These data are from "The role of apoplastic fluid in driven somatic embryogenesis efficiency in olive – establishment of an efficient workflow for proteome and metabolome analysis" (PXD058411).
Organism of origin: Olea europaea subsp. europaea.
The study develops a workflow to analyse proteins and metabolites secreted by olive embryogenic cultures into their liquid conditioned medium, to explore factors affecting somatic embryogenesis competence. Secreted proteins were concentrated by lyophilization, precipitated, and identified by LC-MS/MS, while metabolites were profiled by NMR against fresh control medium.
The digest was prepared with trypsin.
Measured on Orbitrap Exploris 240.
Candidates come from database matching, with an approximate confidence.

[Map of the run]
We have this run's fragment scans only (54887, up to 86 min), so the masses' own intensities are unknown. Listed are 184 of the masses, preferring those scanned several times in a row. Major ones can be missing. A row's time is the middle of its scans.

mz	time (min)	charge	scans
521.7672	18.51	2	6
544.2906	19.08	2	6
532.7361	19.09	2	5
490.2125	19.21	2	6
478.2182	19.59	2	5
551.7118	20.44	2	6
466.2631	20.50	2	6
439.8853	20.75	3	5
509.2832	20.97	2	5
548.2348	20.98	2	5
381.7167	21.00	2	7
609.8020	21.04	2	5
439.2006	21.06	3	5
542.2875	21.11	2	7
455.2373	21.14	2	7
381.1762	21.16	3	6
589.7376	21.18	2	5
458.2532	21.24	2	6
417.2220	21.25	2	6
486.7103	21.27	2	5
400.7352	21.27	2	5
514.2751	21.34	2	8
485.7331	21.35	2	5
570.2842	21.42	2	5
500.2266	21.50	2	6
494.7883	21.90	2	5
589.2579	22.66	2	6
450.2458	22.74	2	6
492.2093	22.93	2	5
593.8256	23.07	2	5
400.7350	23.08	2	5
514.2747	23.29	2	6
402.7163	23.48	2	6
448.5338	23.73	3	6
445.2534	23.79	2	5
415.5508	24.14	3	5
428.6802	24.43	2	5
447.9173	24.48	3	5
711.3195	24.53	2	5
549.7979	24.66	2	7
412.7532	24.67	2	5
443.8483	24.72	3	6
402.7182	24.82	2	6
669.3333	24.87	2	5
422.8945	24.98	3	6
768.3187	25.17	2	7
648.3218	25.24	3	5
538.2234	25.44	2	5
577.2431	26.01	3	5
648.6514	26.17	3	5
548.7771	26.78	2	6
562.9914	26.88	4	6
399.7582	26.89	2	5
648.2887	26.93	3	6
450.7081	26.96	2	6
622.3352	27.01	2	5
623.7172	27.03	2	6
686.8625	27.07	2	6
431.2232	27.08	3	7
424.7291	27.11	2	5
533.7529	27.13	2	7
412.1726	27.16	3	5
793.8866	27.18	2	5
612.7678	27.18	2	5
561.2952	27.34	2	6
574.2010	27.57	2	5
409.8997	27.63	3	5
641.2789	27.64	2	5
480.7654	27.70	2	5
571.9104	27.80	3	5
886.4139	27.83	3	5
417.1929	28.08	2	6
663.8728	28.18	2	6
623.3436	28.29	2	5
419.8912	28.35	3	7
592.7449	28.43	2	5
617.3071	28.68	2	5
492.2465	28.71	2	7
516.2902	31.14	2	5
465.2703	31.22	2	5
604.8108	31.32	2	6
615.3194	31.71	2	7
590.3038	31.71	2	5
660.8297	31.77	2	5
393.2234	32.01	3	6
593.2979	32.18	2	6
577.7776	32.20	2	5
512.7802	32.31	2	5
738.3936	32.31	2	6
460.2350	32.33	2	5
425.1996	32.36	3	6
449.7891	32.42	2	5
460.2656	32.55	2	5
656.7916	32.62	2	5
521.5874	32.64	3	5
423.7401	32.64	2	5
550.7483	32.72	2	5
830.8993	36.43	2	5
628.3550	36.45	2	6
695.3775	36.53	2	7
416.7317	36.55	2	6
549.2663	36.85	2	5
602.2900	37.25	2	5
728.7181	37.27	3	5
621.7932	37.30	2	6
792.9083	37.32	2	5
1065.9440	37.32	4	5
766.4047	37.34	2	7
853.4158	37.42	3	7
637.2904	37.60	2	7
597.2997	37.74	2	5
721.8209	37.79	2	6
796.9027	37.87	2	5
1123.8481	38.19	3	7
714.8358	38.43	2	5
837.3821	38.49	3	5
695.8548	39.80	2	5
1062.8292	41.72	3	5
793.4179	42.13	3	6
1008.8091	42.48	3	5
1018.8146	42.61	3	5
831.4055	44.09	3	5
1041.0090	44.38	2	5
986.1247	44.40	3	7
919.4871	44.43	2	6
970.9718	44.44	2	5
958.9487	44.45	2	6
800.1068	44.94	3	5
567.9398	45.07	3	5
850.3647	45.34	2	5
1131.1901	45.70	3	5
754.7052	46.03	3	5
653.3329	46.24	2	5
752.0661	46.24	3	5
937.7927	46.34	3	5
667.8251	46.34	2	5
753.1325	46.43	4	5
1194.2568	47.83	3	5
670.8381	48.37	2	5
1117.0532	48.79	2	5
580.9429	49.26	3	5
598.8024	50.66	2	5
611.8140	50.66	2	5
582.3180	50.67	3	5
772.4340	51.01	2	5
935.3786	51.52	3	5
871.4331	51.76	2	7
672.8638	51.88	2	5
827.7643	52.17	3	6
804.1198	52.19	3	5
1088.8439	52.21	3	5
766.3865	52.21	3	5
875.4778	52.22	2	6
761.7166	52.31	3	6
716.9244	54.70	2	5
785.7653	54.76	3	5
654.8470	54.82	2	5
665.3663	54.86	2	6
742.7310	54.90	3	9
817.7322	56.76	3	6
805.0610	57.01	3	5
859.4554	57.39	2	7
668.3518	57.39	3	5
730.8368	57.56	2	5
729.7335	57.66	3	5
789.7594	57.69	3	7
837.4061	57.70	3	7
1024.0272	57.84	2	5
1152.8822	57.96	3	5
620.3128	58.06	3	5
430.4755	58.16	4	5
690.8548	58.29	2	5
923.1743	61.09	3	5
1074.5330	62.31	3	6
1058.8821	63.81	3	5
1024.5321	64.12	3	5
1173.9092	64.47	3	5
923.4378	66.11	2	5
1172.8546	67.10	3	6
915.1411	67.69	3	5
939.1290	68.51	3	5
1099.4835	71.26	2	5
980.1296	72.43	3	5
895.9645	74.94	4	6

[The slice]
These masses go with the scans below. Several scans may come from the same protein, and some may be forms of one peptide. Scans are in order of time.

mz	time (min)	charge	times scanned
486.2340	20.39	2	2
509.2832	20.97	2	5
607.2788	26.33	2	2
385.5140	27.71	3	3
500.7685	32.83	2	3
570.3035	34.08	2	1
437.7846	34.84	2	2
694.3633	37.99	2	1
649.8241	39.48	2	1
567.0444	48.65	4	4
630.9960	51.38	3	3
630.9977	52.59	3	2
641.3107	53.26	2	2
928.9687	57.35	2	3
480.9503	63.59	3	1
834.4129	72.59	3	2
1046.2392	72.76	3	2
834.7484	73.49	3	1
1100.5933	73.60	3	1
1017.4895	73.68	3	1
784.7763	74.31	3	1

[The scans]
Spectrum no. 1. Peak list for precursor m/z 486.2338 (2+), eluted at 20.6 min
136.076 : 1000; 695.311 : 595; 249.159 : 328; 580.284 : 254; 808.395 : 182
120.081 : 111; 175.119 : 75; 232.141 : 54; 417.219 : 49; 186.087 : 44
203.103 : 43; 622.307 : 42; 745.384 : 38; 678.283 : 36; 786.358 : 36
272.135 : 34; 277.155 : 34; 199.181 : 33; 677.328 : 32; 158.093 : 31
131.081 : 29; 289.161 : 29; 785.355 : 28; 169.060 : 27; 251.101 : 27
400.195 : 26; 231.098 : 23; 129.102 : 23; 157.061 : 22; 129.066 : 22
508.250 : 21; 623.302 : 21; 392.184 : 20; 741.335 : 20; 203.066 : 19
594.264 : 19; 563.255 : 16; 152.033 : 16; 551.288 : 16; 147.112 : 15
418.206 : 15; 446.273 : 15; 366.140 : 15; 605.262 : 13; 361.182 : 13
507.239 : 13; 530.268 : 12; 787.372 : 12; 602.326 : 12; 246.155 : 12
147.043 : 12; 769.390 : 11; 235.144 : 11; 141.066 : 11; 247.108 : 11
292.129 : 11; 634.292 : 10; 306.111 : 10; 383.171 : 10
What it could be:
1. YLDYQNR (0.95)
From: Superoxide dismutase (OLEA9_A108938, A0A8S0QZH7)
Explained peaks: {"Imm-Y": 136.076, "y1-NH3": 158.093, "y1": 175.119, "a2": 249.159, "y2-NH3": 272.135, "b2": 277.155, "y2": 289.161, "int. YQ": 292.129, "b3": 392.184, "y3-NH3": 400.195, "y3": 417.219, "y4-NH3": 563.255, "y4": 580.284, "y5-NH3": 678.283, "y5": 695.311, "y6": 808.395}

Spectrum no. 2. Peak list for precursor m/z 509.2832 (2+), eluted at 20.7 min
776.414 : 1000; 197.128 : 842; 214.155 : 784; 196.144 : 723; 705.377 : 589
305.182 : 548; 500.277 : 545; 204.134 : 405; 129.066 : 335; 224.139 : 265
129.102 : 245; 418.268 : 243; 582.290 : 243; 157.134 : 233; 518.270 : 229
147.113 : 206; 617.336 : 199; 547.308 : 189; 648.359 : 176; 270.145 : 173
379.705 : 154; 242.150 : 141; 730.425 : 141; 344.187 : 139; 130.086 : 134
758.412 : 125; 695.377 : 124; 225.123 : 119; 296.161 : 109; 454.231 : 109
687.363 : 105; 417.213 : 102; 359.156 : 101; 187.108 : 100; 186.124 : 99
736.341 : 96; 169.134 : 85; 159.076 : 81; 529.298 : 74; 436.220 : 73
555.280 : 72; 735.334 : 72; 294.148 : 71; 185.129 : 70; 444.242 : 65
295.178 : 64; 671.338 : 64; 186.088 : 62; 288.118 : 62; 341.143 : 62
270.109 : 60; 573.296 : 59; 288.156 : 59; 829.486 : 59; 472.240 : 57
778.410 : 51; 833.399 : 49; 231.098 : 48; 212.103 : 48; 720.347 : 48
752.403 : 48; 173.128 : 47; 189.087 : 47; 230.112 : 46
What it could be:
1. QIAGTELTGK (0.99)
From: Superoxide dismutase (OLEA9_A108938, A0A8S0QZH7)
Explained peaks: {"int. AG": 129.066, "y1-H2O": 129.102, "y1-NH3": 130.086, "y1": 147.113, "int. IA-CO": 157.134, "int. GT": 159.076, "int. IA": 185.129, "y2-H2O": 186.124, "y2-NH3": 187.108, "y2": 204.134, "int. AGT-H2O": 212.103, "a2": 214.155, "b2-H2O": 224.139, "b2-NH3": 225.123, "int. AGT": 230.112, "int. TE": 231.098, "b2": 242.150, "int. GTE-H2O": 270.109, "int. GTE": 288.118, "y3-NH3": 288.156, "b3-H2O": 295.178, "b3-NH3": 296.161, "y3": 305.182, "y7-H2O²⁺": 344.187, "int. AGTE": 359.156, "y8-H2O²⁺": 379.705, "y4": 418.268, "b5-NH3": 454.231, "parent-H2O²⁺": 500.277, "y5-H2O": 529.298, "y5": 547.308, "b6-H2O": 582.290, "y6": 648.359, "y7-H2O": 687.363, "b7-H2O": 695.377, "y7": 705.377, "y8-H2O": 758.412, "y8": 776.414}

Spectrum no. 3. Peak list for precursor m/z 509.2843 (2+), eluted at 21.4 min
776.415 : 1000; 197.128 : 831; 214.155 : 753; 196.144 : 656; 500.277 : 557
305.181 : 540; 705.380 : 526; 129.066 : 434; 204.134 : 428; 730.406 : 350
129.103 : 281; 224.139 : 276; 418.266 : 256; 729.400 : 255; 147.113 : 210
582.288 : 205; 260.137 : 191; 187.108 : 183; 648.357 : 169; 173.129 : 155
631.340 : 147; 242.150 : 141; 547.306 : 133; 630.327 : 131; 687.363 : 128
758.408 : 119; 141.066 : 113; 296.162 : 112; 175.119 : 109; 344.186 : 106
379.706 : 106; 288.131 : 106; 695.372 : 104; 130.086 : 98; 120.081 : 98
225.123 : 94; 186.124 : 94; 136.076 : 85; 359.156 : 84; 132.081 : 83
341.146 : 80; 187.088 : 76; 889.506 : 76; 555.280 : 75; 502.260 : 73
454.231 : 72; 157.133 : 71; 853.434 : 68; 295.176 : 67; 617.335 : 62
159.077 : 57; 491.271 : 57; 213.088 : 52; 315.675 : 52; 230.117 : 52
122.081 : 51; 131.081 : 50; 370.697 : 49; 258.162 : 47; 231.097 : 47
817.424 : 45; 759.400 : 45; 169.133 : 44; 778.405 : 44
Same precursor as scan 2. The peaks in common include scan 2's y1, y2, y3, y4, y5, y6, y7 and y8.
What it could be:
1. QIAGTELTGK (0.99)
From: Superoxide dismutase (OLEA9_A108938, A0A8S0QZH7)
Explained peaks: {"int. AG": 129.066, "y1-H2O": 129.103, "y1-NH3": 130.086, "int. GT-CO": 131.081, "int. GT-H2O": 141.066, "y1": 147.113, "int. GT": 159.077, "y2-H2O": 186.124, "y2-NH3": 187.108, "y2": 204.134, "int. TE-H2O": 213.088, "a2": 214.155, "b2-H2O": 224.139, "b2-NH3": 225.123, "int. TE": 231.097, "b2": 242.150, "b3-H2O": 295.176, "b3-NH3": 296.162, "y3": 305.181, "y6-H2O²⁺": 315.675, "y7-H2O²⁺": 344.186, "int. AGTE": 359.156, "y8-H2O²⁺": 379.706, "y4": 418.266, "b5-NH3": 454.231, "parent-H2O²⁺": 500.277, "y5": 547.306, "b6-H2O": 582.288, "y6": 648.357, "y7-H2O": 687.363, "b7-H2O": 695.372, "y7": 705.380, "y8-H2O": 758.408, "y8": 776.415, "b9-H2O": 853.434, "y9": 889.506}

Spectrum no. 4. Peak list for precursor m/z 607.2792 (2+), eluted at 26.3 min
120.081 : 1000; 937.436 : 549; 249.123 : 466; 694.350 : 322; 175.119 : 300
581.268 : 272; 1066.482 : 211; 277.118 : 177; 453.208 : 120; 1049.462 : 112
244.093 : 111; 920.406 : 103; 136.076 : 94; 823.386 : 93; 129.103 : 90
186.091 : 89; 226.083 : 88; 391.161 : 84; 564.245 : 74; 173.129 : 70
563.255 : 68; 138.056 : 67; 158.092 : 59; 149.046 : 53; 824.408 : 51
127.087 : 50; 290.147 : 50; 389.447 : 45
What it could be:
1. FENELQYDR (0.99)
From: Transmembrane protein (OLEA9_A016565, A0A8S0PQ33)
Explained peaks: {"Imm-F": 120.081, "Imm-Y": 136.076, "y1-NH3": 158.092, "y1": 175.119, "int. EN-H2O": 226.083, "int. EN": 244.093, "a2": 249.123, "b2": 277.118, "y2": 290.147, "b3": 391.161, "y3": 453.208, "y4-H2O": 563.255, "y4-NH3": 564.245, "y4": 581.268, "y5": 694.350, "y6": 823.386, "y7-NH3": 920.406, "y7": 937.436, "y8-NH3": 1049.462, "y8": 1066.482}

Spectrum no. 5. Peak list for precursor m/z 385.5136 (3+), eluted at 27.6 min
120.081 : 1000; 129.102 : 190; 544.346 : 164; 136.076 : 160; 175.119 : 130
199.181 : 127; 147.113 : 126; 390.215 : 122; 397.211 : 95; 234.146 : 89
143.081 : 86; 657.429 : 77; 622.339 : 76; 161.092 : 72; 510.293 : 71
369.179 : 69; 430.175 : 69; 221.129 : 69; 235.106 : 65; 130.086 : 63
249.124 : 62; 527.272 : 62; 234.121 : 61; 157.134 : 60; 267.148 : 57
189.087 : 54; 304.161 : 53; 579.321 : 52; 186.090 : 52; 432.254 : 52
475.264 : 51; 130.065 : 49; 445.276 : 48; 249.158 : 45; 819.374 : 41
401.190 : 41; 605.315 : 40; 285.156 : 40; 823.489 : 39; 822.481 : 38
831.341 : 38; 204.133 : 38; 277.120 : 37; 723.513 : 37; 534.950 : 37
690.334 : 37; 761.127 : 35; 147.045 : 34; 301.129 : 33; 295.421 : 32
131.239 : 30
What it could be:
1. STFEYHWGK (0.98)
From: Superoxide dismutase (OLEA9_A108938, A0A8S0QZH7)
Explained peaks: {"Imm-F": 120.081, "y1-H2O": 129.102, "y1-NH3": 130.086, "Imm-Y": 136.076, "y1": 147.113, "a2": 161.092, "b2": 189.087, "y2": 204.133, "int. TF-CO": 221.129, "int. TF": 249.124, "int. FE": 277.120, "int. YH": 301.129, "y3": 390.215, "y6-H2O²⁺": 401.190, "int. EYH": 430.175, "y4": 527.272, "y5": 690.334, "y6": 819.374}

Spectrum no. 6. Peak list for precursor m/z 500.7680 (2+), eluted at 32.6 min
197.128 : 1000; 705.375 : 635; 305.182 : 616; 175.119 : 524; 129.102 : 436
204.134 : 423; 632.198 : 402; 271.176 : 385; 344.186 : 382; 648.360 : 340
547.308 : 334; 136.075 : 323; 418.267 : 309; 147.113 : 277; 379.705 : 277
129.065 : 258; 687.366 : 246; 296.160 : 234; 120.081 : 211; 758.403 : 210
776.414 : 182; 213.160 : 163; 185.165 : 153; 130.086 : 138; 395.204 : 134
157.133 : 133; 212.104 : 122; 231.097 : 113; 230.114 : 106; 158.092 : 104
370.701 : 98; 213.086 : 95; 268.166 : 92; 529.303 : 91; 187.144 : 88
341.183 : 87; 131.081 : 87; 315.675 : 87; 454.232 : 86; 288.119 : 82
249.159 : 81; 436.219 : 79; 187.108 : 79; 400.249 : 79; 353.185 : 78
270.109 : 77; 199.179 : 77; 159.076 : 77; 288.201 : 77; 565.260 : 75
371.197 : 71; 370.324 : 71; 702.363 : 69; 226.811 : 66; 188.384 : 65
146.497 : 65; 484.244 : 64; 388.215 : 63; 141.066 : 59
Against scan 2, this peptide measures about 17.03 Da lighter. The peaks in common include that scan's y1, y2, y3, y4, y5, y6, y7 and y8.
What it could be:
1. [Gln->pyro-Glu]-QIAGTELTGK (0.99)
From: Superoxide dismutase (OLEA9_A108938, A0A8S0QZH7)
Explained peaks: {"int. AG": 129.065, "y1-H2O": 129.102, "y1-NH3": 130.086, "int. GT-CO": 131.081, "int. GT-H2O": 141.066, "y1": 147.113, "int. GT": 159.076, "y2-NH3": 187.108, "a2": 197.128, "y2": 204.134, "int. AGT-H2O": 212.104, "int. TE-H2O": 213.086, "int. AGT": 230.114, "int. TE": 231.097, "a3": 268.166, "int. GTE-H2O": 270.109, "int. GTE": 288.119, "b3": 296.160, "y3": 305.182, "y6-H2O²⁺": 315.675, "y7-H2O²⁺": 344.186, "b4": 353.185, "y8-H2O²⁺": 379.705, "y4": 418.267, "b5-H2O": 436.219, "b5": 454.232, "y5-H2O": 529.303, "y5": 547.308, "b6-H2O": 565.260, "y6": 648.360, "y7-H2O": 687.366, "y7": 705.375, "y8-H2O": 758.403, "y8": 776.414}

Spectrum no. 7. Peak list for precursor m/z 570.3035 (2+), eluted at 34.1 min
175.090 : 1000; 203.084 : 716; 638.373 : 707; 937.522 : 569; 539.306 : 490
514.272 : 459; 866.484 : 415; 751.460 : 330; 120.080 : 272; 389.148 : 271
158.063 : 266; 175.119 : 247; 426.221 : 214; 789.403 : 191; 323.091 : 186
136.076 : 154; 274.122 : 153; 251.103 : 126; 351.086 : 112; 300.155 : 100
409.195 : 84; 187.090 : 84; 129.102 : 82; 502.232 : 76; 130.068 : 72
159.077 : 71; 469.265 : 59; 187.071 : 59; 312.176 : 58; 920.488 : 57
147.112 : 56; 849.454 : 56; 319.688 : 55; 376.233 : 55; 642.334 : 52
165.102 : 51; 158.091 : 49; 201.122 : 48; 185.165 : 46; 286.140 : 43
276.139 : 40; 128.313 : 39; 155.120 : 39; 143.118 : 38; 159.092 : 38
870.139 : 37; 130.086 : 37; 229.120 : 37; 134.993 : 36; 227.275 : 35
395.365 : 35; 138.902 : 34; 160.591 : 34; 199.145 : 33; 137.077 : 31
What it could be:
1. AMADIVINHR (0.99)
From: Alpha-amylase (OLEA9_A025642, A0A8S0S566)
Explained peaks: {"y1-NH3": 158.091, "int. AD-CO": 159.077, "a2": 175.090, "y1": 175.119, "int. AD": 187.071, "int. DI-CO": 201.122, "b2": 203.084, "int. DI": 229.120, "b3": 274.122, "int. ADI": 300.155, "y2": 312.176, "y5²⁺": 319.688, "y6²⁺": 376.233, "b4": 389.148, "y3-NH3": 409.195, "y3": 426.221, "y8²⁺": 469.265, "b5": 502.232, "y4": 539.306, "y5": 638.373, "y6": 751.460, "y7-NH3": 849.454, "y7": 866.484, "y8-NH3": 920.488, "y8": 937.522}

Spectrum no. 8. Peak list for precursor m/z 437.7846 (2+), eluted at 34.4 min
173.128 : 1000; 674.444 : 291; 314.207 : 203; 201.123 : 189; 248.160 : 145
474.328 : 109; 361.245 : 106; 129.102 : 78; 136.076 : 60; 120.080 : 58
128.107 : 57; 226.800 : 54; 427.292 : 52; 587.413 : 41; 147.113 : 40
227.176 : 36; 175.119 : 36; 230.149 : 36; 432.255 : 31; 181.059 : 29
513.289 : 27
What it could be:
1. SISILLTK (0.99)
From: CS domain-containing protein (OLEA9_A053915, A0A8S0PNG1)
Explained peaks: {"y1-H2O": 129.102, "y1": 147.113, "a2": 173.128, "b2": 201.123, "int. IL": 227.176, "y2-H2O": 230.149, "y2": 248.160, "int. ISI": 314.207, "y3": 361.245, "int. ISIL": 427.292, "y4": 474.328, "y5": 587.413, "y6": 674.444}

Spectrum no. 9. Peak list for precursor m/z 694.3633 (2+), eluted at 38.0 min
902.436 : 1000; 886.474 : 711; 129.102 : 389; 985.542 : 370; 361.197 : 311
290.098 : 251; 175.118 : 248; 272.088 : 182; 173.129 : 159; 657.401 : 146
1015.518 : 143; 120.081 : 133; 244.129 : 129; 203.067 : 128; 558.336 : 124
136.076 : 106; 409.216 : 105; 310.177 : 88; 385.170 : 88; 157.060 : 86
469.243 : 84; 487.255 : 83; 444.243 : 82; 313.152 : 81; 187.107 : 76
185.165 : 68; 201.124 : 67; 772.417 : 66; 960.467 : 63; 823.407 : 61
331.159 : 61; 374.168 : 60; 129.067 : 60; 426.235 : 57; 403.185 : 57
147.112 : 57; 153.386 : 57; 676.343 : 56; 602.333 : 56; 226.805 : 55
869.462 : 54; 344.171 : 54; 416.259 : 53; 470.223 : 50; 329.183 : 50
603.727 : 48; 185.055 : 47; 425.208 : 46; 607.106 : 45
What it could be:
1. SDSLVNDVNAVVR (0.99)
From: CS domain-containing protein (OLEA9_A053915, A0A8S0PNG1)
Explained peaks: {"y1": 175.118, "b2-H2O": 185.055, "b2": 203.067, "b3-H2O": 272.088, "b3": 290.098, "b4-H2O": 385.170, "b4": 403.185, "y5": 558.336, "y6": 657.401, "y8": 886.474, "y9": 985.542}

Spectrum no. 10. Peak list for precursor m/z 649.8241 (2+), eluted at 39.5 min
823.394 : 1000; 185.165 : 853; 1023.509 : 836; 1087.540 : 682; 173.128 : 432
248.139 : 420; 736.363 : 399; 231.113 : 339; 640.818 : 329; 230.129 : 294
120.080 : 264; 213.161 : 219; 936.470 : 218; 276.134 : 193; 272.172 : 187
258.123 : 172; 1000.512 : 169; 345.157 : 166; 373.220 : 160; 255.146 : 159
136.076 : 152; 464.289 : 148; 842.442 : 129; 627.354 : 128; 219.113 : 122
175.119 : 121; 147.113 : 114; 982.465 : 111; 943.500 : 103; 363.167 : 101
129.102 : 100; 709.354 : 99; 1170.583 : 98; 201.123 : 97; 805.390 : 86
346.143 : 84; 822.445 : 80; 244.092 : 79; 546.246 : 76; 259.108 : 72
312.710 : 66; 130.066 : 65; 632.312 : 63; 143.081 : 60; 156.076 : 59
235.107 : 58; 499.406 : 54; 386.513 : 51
What it could be:
1. QFSLSSFETPR (0.99)
From: Transmembrane protein (OLEA9_A016565, A0A8S0PQ33)
Explained peaks: {"Imm-F": 120.080, "int. SL-CO": 173.128, "y1": 175.119, "int. SL": 201.123, "int. FS": 235.107, "a2": 248.139, "y2-NH3": 255.146, "b2-H2O": 258.123, "b2-NH3": 259.108, "y2": 272.172, "b2": 276.134, "b3-H2O": 345.157, "b3-NH3": 346.143, "b3": 363.167, "y3": 373.220, "parent-H2O²⁺": 640.818, "y6": 736.363, "y7-H2O": 805.390, "y7": 823.394, "y9": 1023.509, "y10": 1170.583}
Probably mixed in: LVSGTSQYGFIK, 2+, precursor 650.35. Ions: y1 147.113, b2 213.161, y4 464.289, y5 627.354, y7 842.442, y9 1000.512, y10 1087.540

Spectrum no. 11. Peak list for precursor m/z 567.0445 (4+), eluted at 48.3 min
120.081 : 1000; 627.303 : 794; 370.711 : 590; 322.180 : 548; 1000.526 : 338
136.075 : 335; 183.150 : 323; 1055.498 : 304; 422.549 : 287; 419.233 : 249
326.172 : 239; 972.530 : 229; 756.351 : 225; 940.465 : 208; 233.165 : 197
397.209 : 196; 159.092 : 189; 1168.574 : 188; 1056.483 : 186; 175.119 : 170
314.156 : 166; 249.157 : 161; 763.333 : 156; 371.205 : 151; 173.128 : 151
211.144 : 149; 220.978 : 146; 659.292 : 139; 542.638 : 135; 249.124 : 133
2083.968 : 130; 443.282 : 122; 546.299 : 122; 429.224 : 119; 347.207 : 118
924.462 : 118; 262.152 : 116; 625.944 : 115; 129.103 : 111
What it could be:
1. FELRPPPYPLDALEPHMSR (0.99)
From: Superoxide dismutase (OLEA9_A108938, A0A8S0QZH7)
Explained peaks: {"Imm-F": 120.081, "Imm-Y": 136.075, "y1": 175.119, "int. PL-CO": 183.150, "int. PL": 211.144, "a2": 249.124, "y2": 262.152, "y5²⁺": 314.156, "b5²⁺": 322.180, "int. PLD": 326.172, "b6²⁺": 370.711, "int. PLDA": 397.209, "b7²⁺": 419.233, "y11³⁺": 422.549, "b4": 546.299, "y5": 627.303, "y6": 756.351, "y8": 940.465, "a8": 972.530, "b8": 1000.526, "y9": 1055.498, "y10": 1168.574}

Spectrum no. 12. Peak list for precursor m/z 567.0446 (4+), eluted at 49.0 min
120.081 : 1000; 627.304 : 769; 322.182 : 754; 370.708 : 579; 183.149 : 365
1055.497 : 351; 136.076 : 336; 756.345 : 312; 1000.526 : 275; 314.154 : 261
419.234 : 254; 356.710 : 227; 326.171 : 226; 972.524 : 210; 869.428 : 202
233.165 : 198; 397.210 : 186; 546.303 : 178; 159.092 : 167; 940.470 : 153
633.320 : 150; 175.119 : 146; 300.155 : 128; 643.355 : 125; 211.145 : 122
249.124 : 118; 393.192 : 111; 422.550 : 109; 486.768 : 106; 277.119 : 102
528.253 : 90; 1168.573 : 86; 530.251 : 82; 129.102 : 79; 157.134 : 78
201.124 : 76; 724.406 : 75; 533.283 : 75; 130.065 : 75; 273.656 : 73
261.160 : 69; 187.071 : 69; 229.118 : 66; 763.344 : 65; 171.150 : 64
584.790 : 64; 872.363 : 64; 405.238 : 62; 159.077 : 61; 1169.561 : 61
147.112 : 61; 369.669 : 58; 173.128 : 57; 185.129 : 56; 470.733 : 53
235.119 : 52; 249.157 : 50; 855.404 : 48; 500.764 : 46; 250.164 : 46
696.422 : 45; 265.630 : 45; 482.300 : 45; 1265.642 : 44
Same precursor as scan 11. Shared peaks include that scan's y1, y5, y5²⁺, y6, y8, y9, y10 and y11³⁺.
What it could be:
1. FELRPPPYPLDALEPHMSR (0.99)
From: Superoxide dismutase (OLEA9_A108938, A0A8S0QZH7)
Explained peaks: {"Imm-F": 120.081, "Imm-Y": 136.076, "int. AL-CO": 157.134, "int. DA-CO": 159.077, "y1": 175.119, "int. PL-CO": 183.149, "int. AL": 185.129, "int. DA": 187.071, "int. LD-CO": 201.124, "int. PL": 211.145, "int. LD": 229.118, "int. PH": 235.119, "a2": 249.124, "y4²⁺": 265.630, "b4²⁺": 273.656, "b2": 277.119, "int. LDA": 300.155, "y5²⁺": 314.154, "b5²⁺": 322.182, "int. PLD": 326.171, "y6-H2O²⁺": 369.669, "b6²⁺": 370.708, "y3": 393.192, "int. PLDA": 397.210, "b7²⁺": 419.234, "y11³⁺": 422.550, "y8²⁺": 470.733, "b8²⁺": 500.764, "y9²⁺": 528.253, "y4": 530.251, "b4": 546.303, "y10²⁺": 584.790, "y5": 627.304, "y11²⁺": 633.320, "b5": 643.355, "y6": 756.345, "y7": 869.428, "y8": 940.470, "b8": 1000.526, "y9": 1055.497, "y10": 1168.573, "y11": 1265.642}

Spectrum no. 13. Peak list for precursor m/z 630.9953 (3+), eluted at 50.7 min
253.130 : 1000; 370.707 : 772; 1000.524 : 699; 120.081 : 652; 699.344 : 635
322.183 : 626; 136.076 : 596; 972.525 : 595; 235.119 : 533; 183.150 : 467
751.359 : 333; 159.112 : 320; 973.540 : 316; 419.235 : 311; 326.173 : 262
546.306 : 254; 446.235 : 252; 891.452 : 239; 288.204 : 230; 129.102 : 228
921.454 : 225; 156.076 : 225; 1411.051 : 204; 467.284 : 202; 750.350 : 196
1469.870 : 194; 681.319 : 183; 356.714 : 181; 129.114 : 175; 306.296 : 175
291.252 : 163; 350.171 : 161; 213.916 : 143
Compared with scan 11, this peptide measures about 374.18 Da lighter. The peaks in common include scan 11's b4, b5²⁺, b6²⁺, b7²⁺ and b8. Shifted by that mass: scan 11's y9 to 681.319 (y6 here).
What it could be:
1. FELRPPPYPLDALEPH (0.99)
From: Superoxide dismutase (OLEA9_A108938, A0A8S0QZH7)
Explained peaks: {"Imm-F": 120.081, "Imm-R": 129.114, "Imm-Y": 136.076, "y1": 156.076, "y2-H2O": 235.119, "y2": 253.130, "b5²⁺": 322.183, "int. PLD": 326.173, "b6²⁺": 370.707, "b7²⁺": 419.235, "y8²⁺": 446.235, "b4": 546.306, "y6": 681.319, "y8": 891.452, "a8": 972.525, "b8": 1000.524}

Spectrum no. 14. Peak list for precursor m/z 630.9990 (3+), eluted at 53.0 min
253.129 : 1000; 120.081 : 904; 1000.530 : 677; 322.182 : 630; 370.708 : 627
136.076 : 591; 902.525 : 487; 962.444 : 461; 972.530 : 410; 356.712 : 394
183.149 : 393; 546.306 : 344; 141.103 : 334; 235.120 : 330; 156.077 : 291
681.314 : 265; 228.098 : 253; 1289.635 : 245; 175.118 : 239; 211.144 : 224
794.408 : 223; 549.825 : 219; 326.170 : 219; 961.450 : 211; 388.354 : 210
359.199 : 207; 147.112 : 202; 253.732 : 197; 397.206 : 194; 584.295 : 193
Same precursor as scan 13, but 2 min later. Recurring here: scan 13's b4, b5²⁺, b6²⁺, b8, y1, y2 and y6.
What it could be:
1. FELRPPPYPLDALEPH (0.99)
From: Superoxide dismutase (OLEA9_A108938, A0A8S0QZH7)
Explained peaks: {"Imm-F": 120.081, "Imm-Y": 136.076, "y1": 156.077, "int. PL-CO": 183.149, "int. PL": 211.144, "y2-H2O": 235.120, "y2": 253.129, "b5²⁺": 322.182, "int. PLD": 326.170, "b6²⁺": 370.708, "int. PLDA": 397.206, "b4": 546.306, "y6": 681.314, "y7": 794.408, "a8": 972.530, "b8": 1000.530}

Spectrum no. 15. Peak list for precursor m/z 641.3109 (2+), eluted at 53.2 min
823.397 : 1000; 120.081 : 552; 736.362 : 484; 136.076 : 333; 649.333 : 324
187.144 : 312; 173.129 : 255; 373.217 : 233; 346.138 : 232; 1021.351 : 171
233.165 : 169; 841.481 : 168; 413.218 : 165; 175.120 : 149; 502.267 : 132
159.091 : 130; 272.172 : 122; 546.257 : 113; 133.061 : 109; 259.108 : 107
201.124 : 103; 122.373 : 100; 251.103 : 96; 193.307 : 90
Compared with scan 10, this peptide measures about 17.03 Da lighter. The peaks in common include that scan's y1, y2, y3, y6 and y7. Moved by the same mass: scan 10's b2 to 259.108, b3 to 346.138.
What it could be:
1. [Gln->pyro-Glu]-QFSLSSFETPR (0.99)
From: Transmembrane protein (OLEA9_A016565, A0A8S0PQ33)
Explained peaks: {"Imm-F": 120.081, "int. SL-CO": 173.129, "y1": 175.120, "int. SL": 201.124, "b2": 259.108, "y2": 272.172, "b3": 346.138, "y3": 373.217, "y4": 502.267, "b5": 546.257, "y5": 649.333, "y6": 736.362, "y7": 823.397}

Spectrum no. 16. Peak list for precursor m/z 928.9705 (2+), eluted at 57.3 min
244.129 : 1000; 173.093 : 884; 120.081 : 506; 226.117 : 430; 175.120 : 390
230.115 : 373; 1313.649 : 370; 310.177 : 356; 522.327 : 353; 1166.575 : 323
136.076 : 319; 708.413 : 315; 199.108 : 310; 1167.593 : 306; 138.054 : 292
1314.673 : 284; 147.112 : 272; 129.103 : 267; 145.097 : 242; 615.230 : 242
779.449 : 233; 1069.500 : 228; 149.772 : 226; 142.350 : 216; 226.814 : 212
What it could be:
1. TAAATQFGSGWAWLVYK (0.99)
From: Superoxide dismutase (OLEA9_A108938, A0A8S0QZH7)
Explained peaks: {"Imm-F": 120.081, "y1-H2O": 129.103, "Imm-Y": 136.076, "a2": 145.097, "y1": 147.112, "b2": 173.093, "b3-H2O": 226.117, "int. TQ": 230.115, "b3": 244.129, "y2": 310.177, "y4": 522.327, "y5": 708.413, "y6": 779.449, "y11": 1313.649}

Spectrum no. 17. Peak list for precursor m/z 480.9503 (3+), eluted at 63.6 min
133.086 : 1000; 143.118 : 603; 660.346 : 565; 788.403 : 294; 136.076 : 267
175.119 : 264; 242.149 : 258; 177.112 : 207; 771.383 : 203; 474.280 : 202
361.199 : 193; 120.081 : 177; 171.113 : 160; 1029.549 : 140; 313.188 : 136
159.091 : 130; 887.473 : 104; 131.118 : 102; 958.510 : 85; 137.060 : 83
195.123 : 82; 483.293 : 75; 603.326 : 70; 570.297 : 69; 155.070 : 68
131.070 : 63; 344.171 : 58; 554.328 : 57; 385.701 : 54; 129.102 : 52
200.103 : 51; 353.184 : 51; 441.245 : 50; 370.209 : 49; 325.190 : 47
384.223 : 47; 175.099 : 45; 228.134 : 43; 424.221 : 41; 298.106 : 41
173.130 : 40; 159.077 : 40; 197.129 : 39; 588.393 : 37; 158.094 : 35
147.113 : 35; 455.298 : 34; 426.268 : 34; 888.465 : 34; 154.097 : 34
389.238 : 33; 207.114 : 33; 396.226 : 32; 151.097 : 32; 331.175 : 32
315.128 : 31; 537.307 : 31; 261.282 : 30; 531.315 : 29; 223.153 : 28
What it could be:
1. ILQQAVKGELWR (0.99)
From: Alpha-amylase (OLEA9_A025642, A0A8S0S566)
Explained peaks: {"y1-NH3": 158.094, "Imm-W": 159.091, "y1": 175.119, "y2-NH3": 344.171, "y2": 361.199, "int. LQQ": 370.209, "int. LQQA": 441.245, "a4": 455.298, "y3": 474.280, "b4": 483.293, "b5-NH3": 537.307, "b5": 554.328, "y4": 603.326, "y5": 660.346}

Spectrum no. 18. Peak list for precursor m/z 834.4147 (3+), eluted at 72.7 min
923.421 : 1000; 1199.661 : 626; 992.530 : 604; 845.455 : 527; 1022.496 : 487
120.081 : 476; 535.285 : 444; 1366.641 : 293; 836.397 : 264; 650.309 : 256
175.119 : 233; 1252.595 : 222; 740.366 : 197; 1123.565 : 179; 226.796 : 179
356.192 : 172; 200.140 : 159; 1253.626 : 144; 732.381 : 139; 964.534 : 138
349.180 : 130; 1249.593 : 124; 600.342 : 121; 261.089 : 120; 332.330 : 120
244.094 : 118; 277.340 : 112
What it could be:
1. RPDYISIFMENLVSWDSVSSR (0.99)
From: Superoxide dismutase (OLEA9_A108938, A0A8S0QZH7)
Explained peaks: {"Imm-F": 120.081, "y1": 175.119, "int. EN": 244.094, "int. ME": 261.089, "y3": 349.180, "y5": 535.285, "y6": 650.309, "b6": 732.381, "b12²⁺": 740.366, "y7": 836.397, "b7": 845.455, "y8": 923.421, "b8": 992.530, "y9": 1022.496, "b9": 1123.565, "y11": 1249.593, "b10": 1252.595, "b11": 1366.641}

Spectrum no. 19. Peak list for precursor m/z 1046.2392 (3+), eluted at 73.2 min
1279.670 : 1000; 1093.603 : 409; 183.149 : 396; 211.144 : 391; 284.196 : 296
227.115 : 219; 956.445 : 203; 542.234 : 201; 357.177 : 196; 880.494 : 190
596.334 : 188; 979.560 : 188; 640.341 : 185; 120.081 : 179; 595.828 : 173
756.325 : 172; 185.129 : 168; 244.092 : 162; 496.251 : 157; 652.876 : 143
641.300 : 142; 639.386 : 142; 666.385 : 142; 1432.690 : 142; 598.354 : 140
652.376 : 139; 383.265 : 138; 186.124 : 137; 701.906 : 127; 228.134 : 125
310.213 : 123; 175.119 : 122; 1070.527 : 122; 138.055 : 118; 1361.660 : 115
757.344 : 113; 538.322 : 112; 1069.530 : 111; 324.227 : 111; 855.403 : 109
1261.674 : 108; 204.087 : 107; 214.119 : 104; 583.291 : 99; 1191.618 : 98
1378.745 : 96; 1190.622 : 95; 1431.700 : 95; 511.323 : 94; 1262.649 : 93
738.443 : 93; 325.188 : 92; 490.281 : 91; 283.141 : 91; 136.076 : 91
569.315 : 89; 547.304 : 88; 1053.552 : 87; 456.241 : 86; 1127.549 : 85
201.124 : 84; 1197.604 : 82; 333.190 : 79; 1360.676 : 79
What it could be:
1. LAVVQSPNAVNPLVLDQVPLLTVDVWEHA (0.99)
From: Superoxide dismutase (OLEA9_A108938, A0A8S0QZH7)
Explained peaks: {"int. PL-CO": 183.149, "b2": 185.129, "int. VN-CO": 186.124, "int. TV": 201.124, "int. PL": 211.144, "int. VN": 214.119, "y2": 227.115, "int. VQ": 228.134, "int. DQ": 244.092, "int. PNA": 283.141, "b3": 284.196, "int. PLV": 310.213, "int. PLL": 324.227, "int. NPL": 325.188, "int. LDQ": 357.177, "b4": 383.265, "int. PNAVN": 496.251, "b5": 511.323, "int. PLVLD": 538.322, "y4": 542.234, "b6": 598.354, "y11²⁺": 640.341, "y5": 641.300, "int. PLVLDQ": 666.385, "y6": 756.325, "y7": 855.403, "b9": 880.494, "y8": 956.445, "b10": 979.560, "y9": 1069.530, "y9 13C": 1070.527, "b11": 1093.603, "y11-H2O": 1261.674, "y11": 1279.670, "y12": 1378.745}

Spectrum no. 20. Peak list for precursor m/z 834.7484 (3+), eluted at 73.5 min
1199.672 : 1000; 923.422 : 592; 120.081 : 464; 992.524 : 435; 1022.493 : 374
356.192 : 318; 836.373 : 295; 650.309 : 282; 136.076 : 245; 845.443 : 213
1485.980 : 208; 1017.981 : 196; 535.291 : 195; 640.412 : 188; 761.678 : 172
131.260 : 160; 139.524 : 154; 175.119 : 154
What it could be:
1. RPDYISIFMENLVSWDSVSSR at M+1 (0.90)
From: Superoxide dismutase (OLEA9_A108938, A0A8S0QZH7)
Explained peaks: {"Imm-F": 120.081, "Imm-Y": 136.076, "y1": 175.119, "y5": 535.291, "y6": 650.309, "y7": 836.373, "b7": 845.443, "y8": 923.422, "b8": 992.524, "y9": 1022.493}

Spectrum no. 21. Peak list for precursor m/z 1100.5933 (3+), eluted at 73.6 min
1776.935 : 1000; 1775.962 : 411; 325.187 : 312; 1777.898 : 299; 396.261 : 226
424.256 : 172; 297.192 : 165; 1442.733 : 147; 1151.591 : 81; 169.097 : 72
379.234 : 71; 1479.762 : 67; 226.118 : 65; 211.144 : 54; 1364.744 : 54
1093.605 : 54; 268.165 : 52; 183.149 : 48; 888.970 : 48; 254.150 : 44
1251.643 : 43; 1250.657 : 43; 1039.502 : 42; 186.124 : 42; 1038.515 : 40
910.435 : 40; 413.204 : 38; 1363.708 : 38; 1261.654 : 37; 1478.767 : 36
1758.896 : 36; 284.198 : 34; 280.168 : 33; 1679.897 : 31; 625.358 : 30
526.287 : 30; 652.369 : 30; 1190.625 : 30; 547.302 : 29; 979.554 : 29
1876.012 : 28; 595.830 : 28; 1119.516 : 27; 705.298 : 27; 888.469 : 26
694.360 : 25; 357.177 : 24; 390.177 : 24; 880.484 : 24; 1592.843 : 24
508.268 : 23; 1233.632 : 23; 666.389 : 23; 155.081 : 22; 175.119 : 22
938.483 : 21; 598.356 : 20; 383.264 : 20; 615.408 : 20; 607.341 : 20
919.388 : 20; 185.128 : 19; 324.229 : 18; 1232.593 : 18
Relative to scan 19, the neutral mass is about 163.06 Da heavier. The peaks in common include scan 19's b2, b3, b4, b6, b9, b10 and b11. Shifted by that mass: scan 19's y2 to 390.177 (y3 here), y4 to 705.298 (y5 here), y6 to 919.388 (y7 here), y8 to 1119.516 (y9 here), y9 to 1232.593 (y10 here).
What it could be:
1. LAVVQSPNAVNPLVLDQVPLLTVDVWEHAY (0.90)
From: Superoxide dismutase (OLEA9_A108938, A0A8S0QZH7)
Explained peaks: {"b2": 185.128, "b3": 284.198, "b4": 383.264, "y3": 390.177, "b6": 598.356, "y5": 705.298, "b9": 880.484, "y7": 919.388, "b10": 979.554, "b11": 1093.605, "y9": 1119.516, "y10": 1232.593, "y12": 1442.733}

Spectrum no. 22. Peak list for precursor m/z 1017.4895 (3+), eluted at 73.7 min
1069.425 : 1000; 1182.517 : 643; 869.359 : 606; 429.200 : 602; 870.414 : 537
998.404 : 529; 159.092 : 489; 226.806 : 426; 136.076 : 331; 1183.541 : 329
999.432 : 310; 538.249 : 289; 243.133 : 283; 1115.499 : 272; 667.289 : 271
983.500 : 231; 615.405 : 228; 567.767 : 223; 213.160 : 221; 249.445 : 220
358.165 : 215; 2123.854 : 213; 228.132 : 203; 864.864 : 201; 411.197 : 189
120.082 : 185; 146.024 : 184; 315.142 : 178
What it could be:
1. IEDAIEQAIQWLESNQLAESDEFEDK (0.90)
From: Heat shock cognate 70 kDa 2-like (OLEA9_A103785, A0A8S0TEC5)
Explained peaks: {"Imm-F": 120.082, "Imm-W": 159.092, "b2": 243.133, "int. QW": 315.142, "b3": 358.165, "b4": 429.200, "y4": 538.249, "y5": 667.289, "y7": 869.359, "b8": 870.414, "b9": 983.500, "y8": 998.404, "y9": 1069.425, "y10": 1182.517}

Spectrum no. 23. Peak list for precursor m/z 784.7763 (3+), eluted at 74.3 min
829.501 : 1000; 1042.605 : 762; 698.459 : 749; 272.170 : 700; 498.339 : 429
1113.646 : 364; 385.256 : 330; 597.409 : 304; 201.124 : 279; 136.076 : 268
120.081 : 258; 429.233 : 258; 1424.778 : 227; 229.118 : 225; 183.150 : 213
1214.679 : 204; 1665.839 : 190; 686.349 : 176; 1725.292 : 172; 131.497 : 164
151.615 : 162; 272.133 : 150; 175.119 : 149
What it could be:
1. LDVTPLSLGLETAGGVMTVLIPR (0.98)
From: Heat shock cognate 70 kDa 2-like (OLEA9_A103785, A0A8S0TEC5)
Explained peaks: {"y1": 175.119, "a2": 201.124, "b2": 229.118, "y2": 272.170, "y3": 385.256, "b4": 429.233, "y4": 498.339, "y5": 597.409, "y6": 698.459, "y7": 829.501, "y10": 1042.605, "y11": 1113.646, "y12": 1214.679, "b15": 1424.778}

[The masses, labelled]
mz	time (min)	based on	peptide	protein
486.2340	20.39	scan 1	YLDYQNR	Superoxide dismutase (A0A8S0QZH7)
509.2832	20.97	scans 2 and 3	QIAGTELTGK	Superoxide dismutase (A0A8S0QZH7)
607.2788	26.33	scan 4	FENELQYDR	Transmembrane protein (A0A8S0PQ33)
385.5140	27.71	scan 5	STFEYHWGK	Superoxide dismutase (A0A8S0QZH7)
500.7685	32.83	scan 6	[Gln->pyro-Glu]-QIAGTELTGK	Superoxide dismutase (A0A8S0QZH7)
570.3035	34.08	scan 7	AMADIVINHR	Alpha-amylase (A0A8S0S566)
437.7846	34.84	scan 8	SISILLTK	CS domain-containing protein (A0A8S0PNG1)
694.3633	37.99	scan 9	SDSLVNDVNAVVR	CS domain-containing protein (A0A8S0PNG1)
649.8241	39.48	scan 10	QFSLSSFETPR	Transmembrane protein (A0A8S0PQ33)
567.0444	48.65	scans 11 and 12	FELRPPPYPLDALEPHMSR	Superoxide dismutase (A0A8S0QZH7)
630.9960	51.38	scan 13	FELRPPPYPLDALEPH	Superoxide dismutase (A0A8S0QZH7)
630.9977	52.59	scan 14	FELRPPPYPLDALEPH	Superoxide dismutase (A0A8S0QZH7)
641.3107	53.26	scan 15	[Gln->pyro-Glu]-QFSLSSFETPR	Transmembrane protein (A0A8S0PQ33)
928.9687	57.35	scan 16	TAAATQFGSGWAWLVYK	Superoxide dismutase (A0A8S0QZH7)
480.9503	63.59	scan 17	ILQQAVKGELWR	Alpha-amylase (A0A8S0S566)
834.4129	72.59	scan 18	RPDYISIFMENLVSWDSVSSR	Superoxide dismutase (A0A8S0QZH7)
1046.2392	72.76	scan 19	LAVVQSPNAVNPLVLDQVPLLTVDVWEHA	Superoxide dismutase (A0A8S0QZH7)
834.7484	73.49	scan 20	RPDYISIFMENLVSWDSVSSR at M+1	Superoxide dismutase (A0A8S0QZH7)
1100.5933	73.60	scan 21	LAVVQSPNAVNPLVLDQVPLLTVDVWEHAY	Superoxide dismutase (A0A8S0QZH7)
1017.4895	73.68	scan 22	IEDAIEQAIQWLESNQLAESDEFEDK	Heat shock cognate 70 kDa 2-like (A0A8S0TEC5)
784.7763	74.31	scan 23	LDVTPLSLGLETAGGVMTVLIPR	Heat shock cognate 70 kDa 2-like (A0A8S0TEC5)

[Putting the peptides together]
- Scans 1, 2, 3, 5, 6, 11, 12, 13, 14, 16, 18, 19, 20 and 21: 9 peptides of Superoxide dismutase (OLEA9_A108938, A0A8S0QZH7). These scans cover residues 45-72, 84-93, 160-176 and 182-239 of its 248 residues.
- Scans 4, 10 and 15: 2 peptides of Transmembrane protein (OLEA9_A016565, A0A8S0PQ33). These scans cover residues 72-80 and 131-141 of its 180 residues.
- Scans 7 and 17: 2 peptides of Alpha-amylase (OLEA9_A025642, A0A8S0S566). These scans cover residues 104-113 and 260-271 of its 411 residues.
- Scans 8 and 9: 2 peptides of CS domain-containing protein (OLEA9_A053915, A0A8S0PNG1). These scans cover residues 54-66 and 213-220 of its 304 residues.
- Scans 22 and 23: 2 peptides of Heat shock cognate 70 kDa 2-like (OLEA9_A103785, A0A8S0TEC5). These scans cover residues 430-452 and 606-631 of its 679 residues.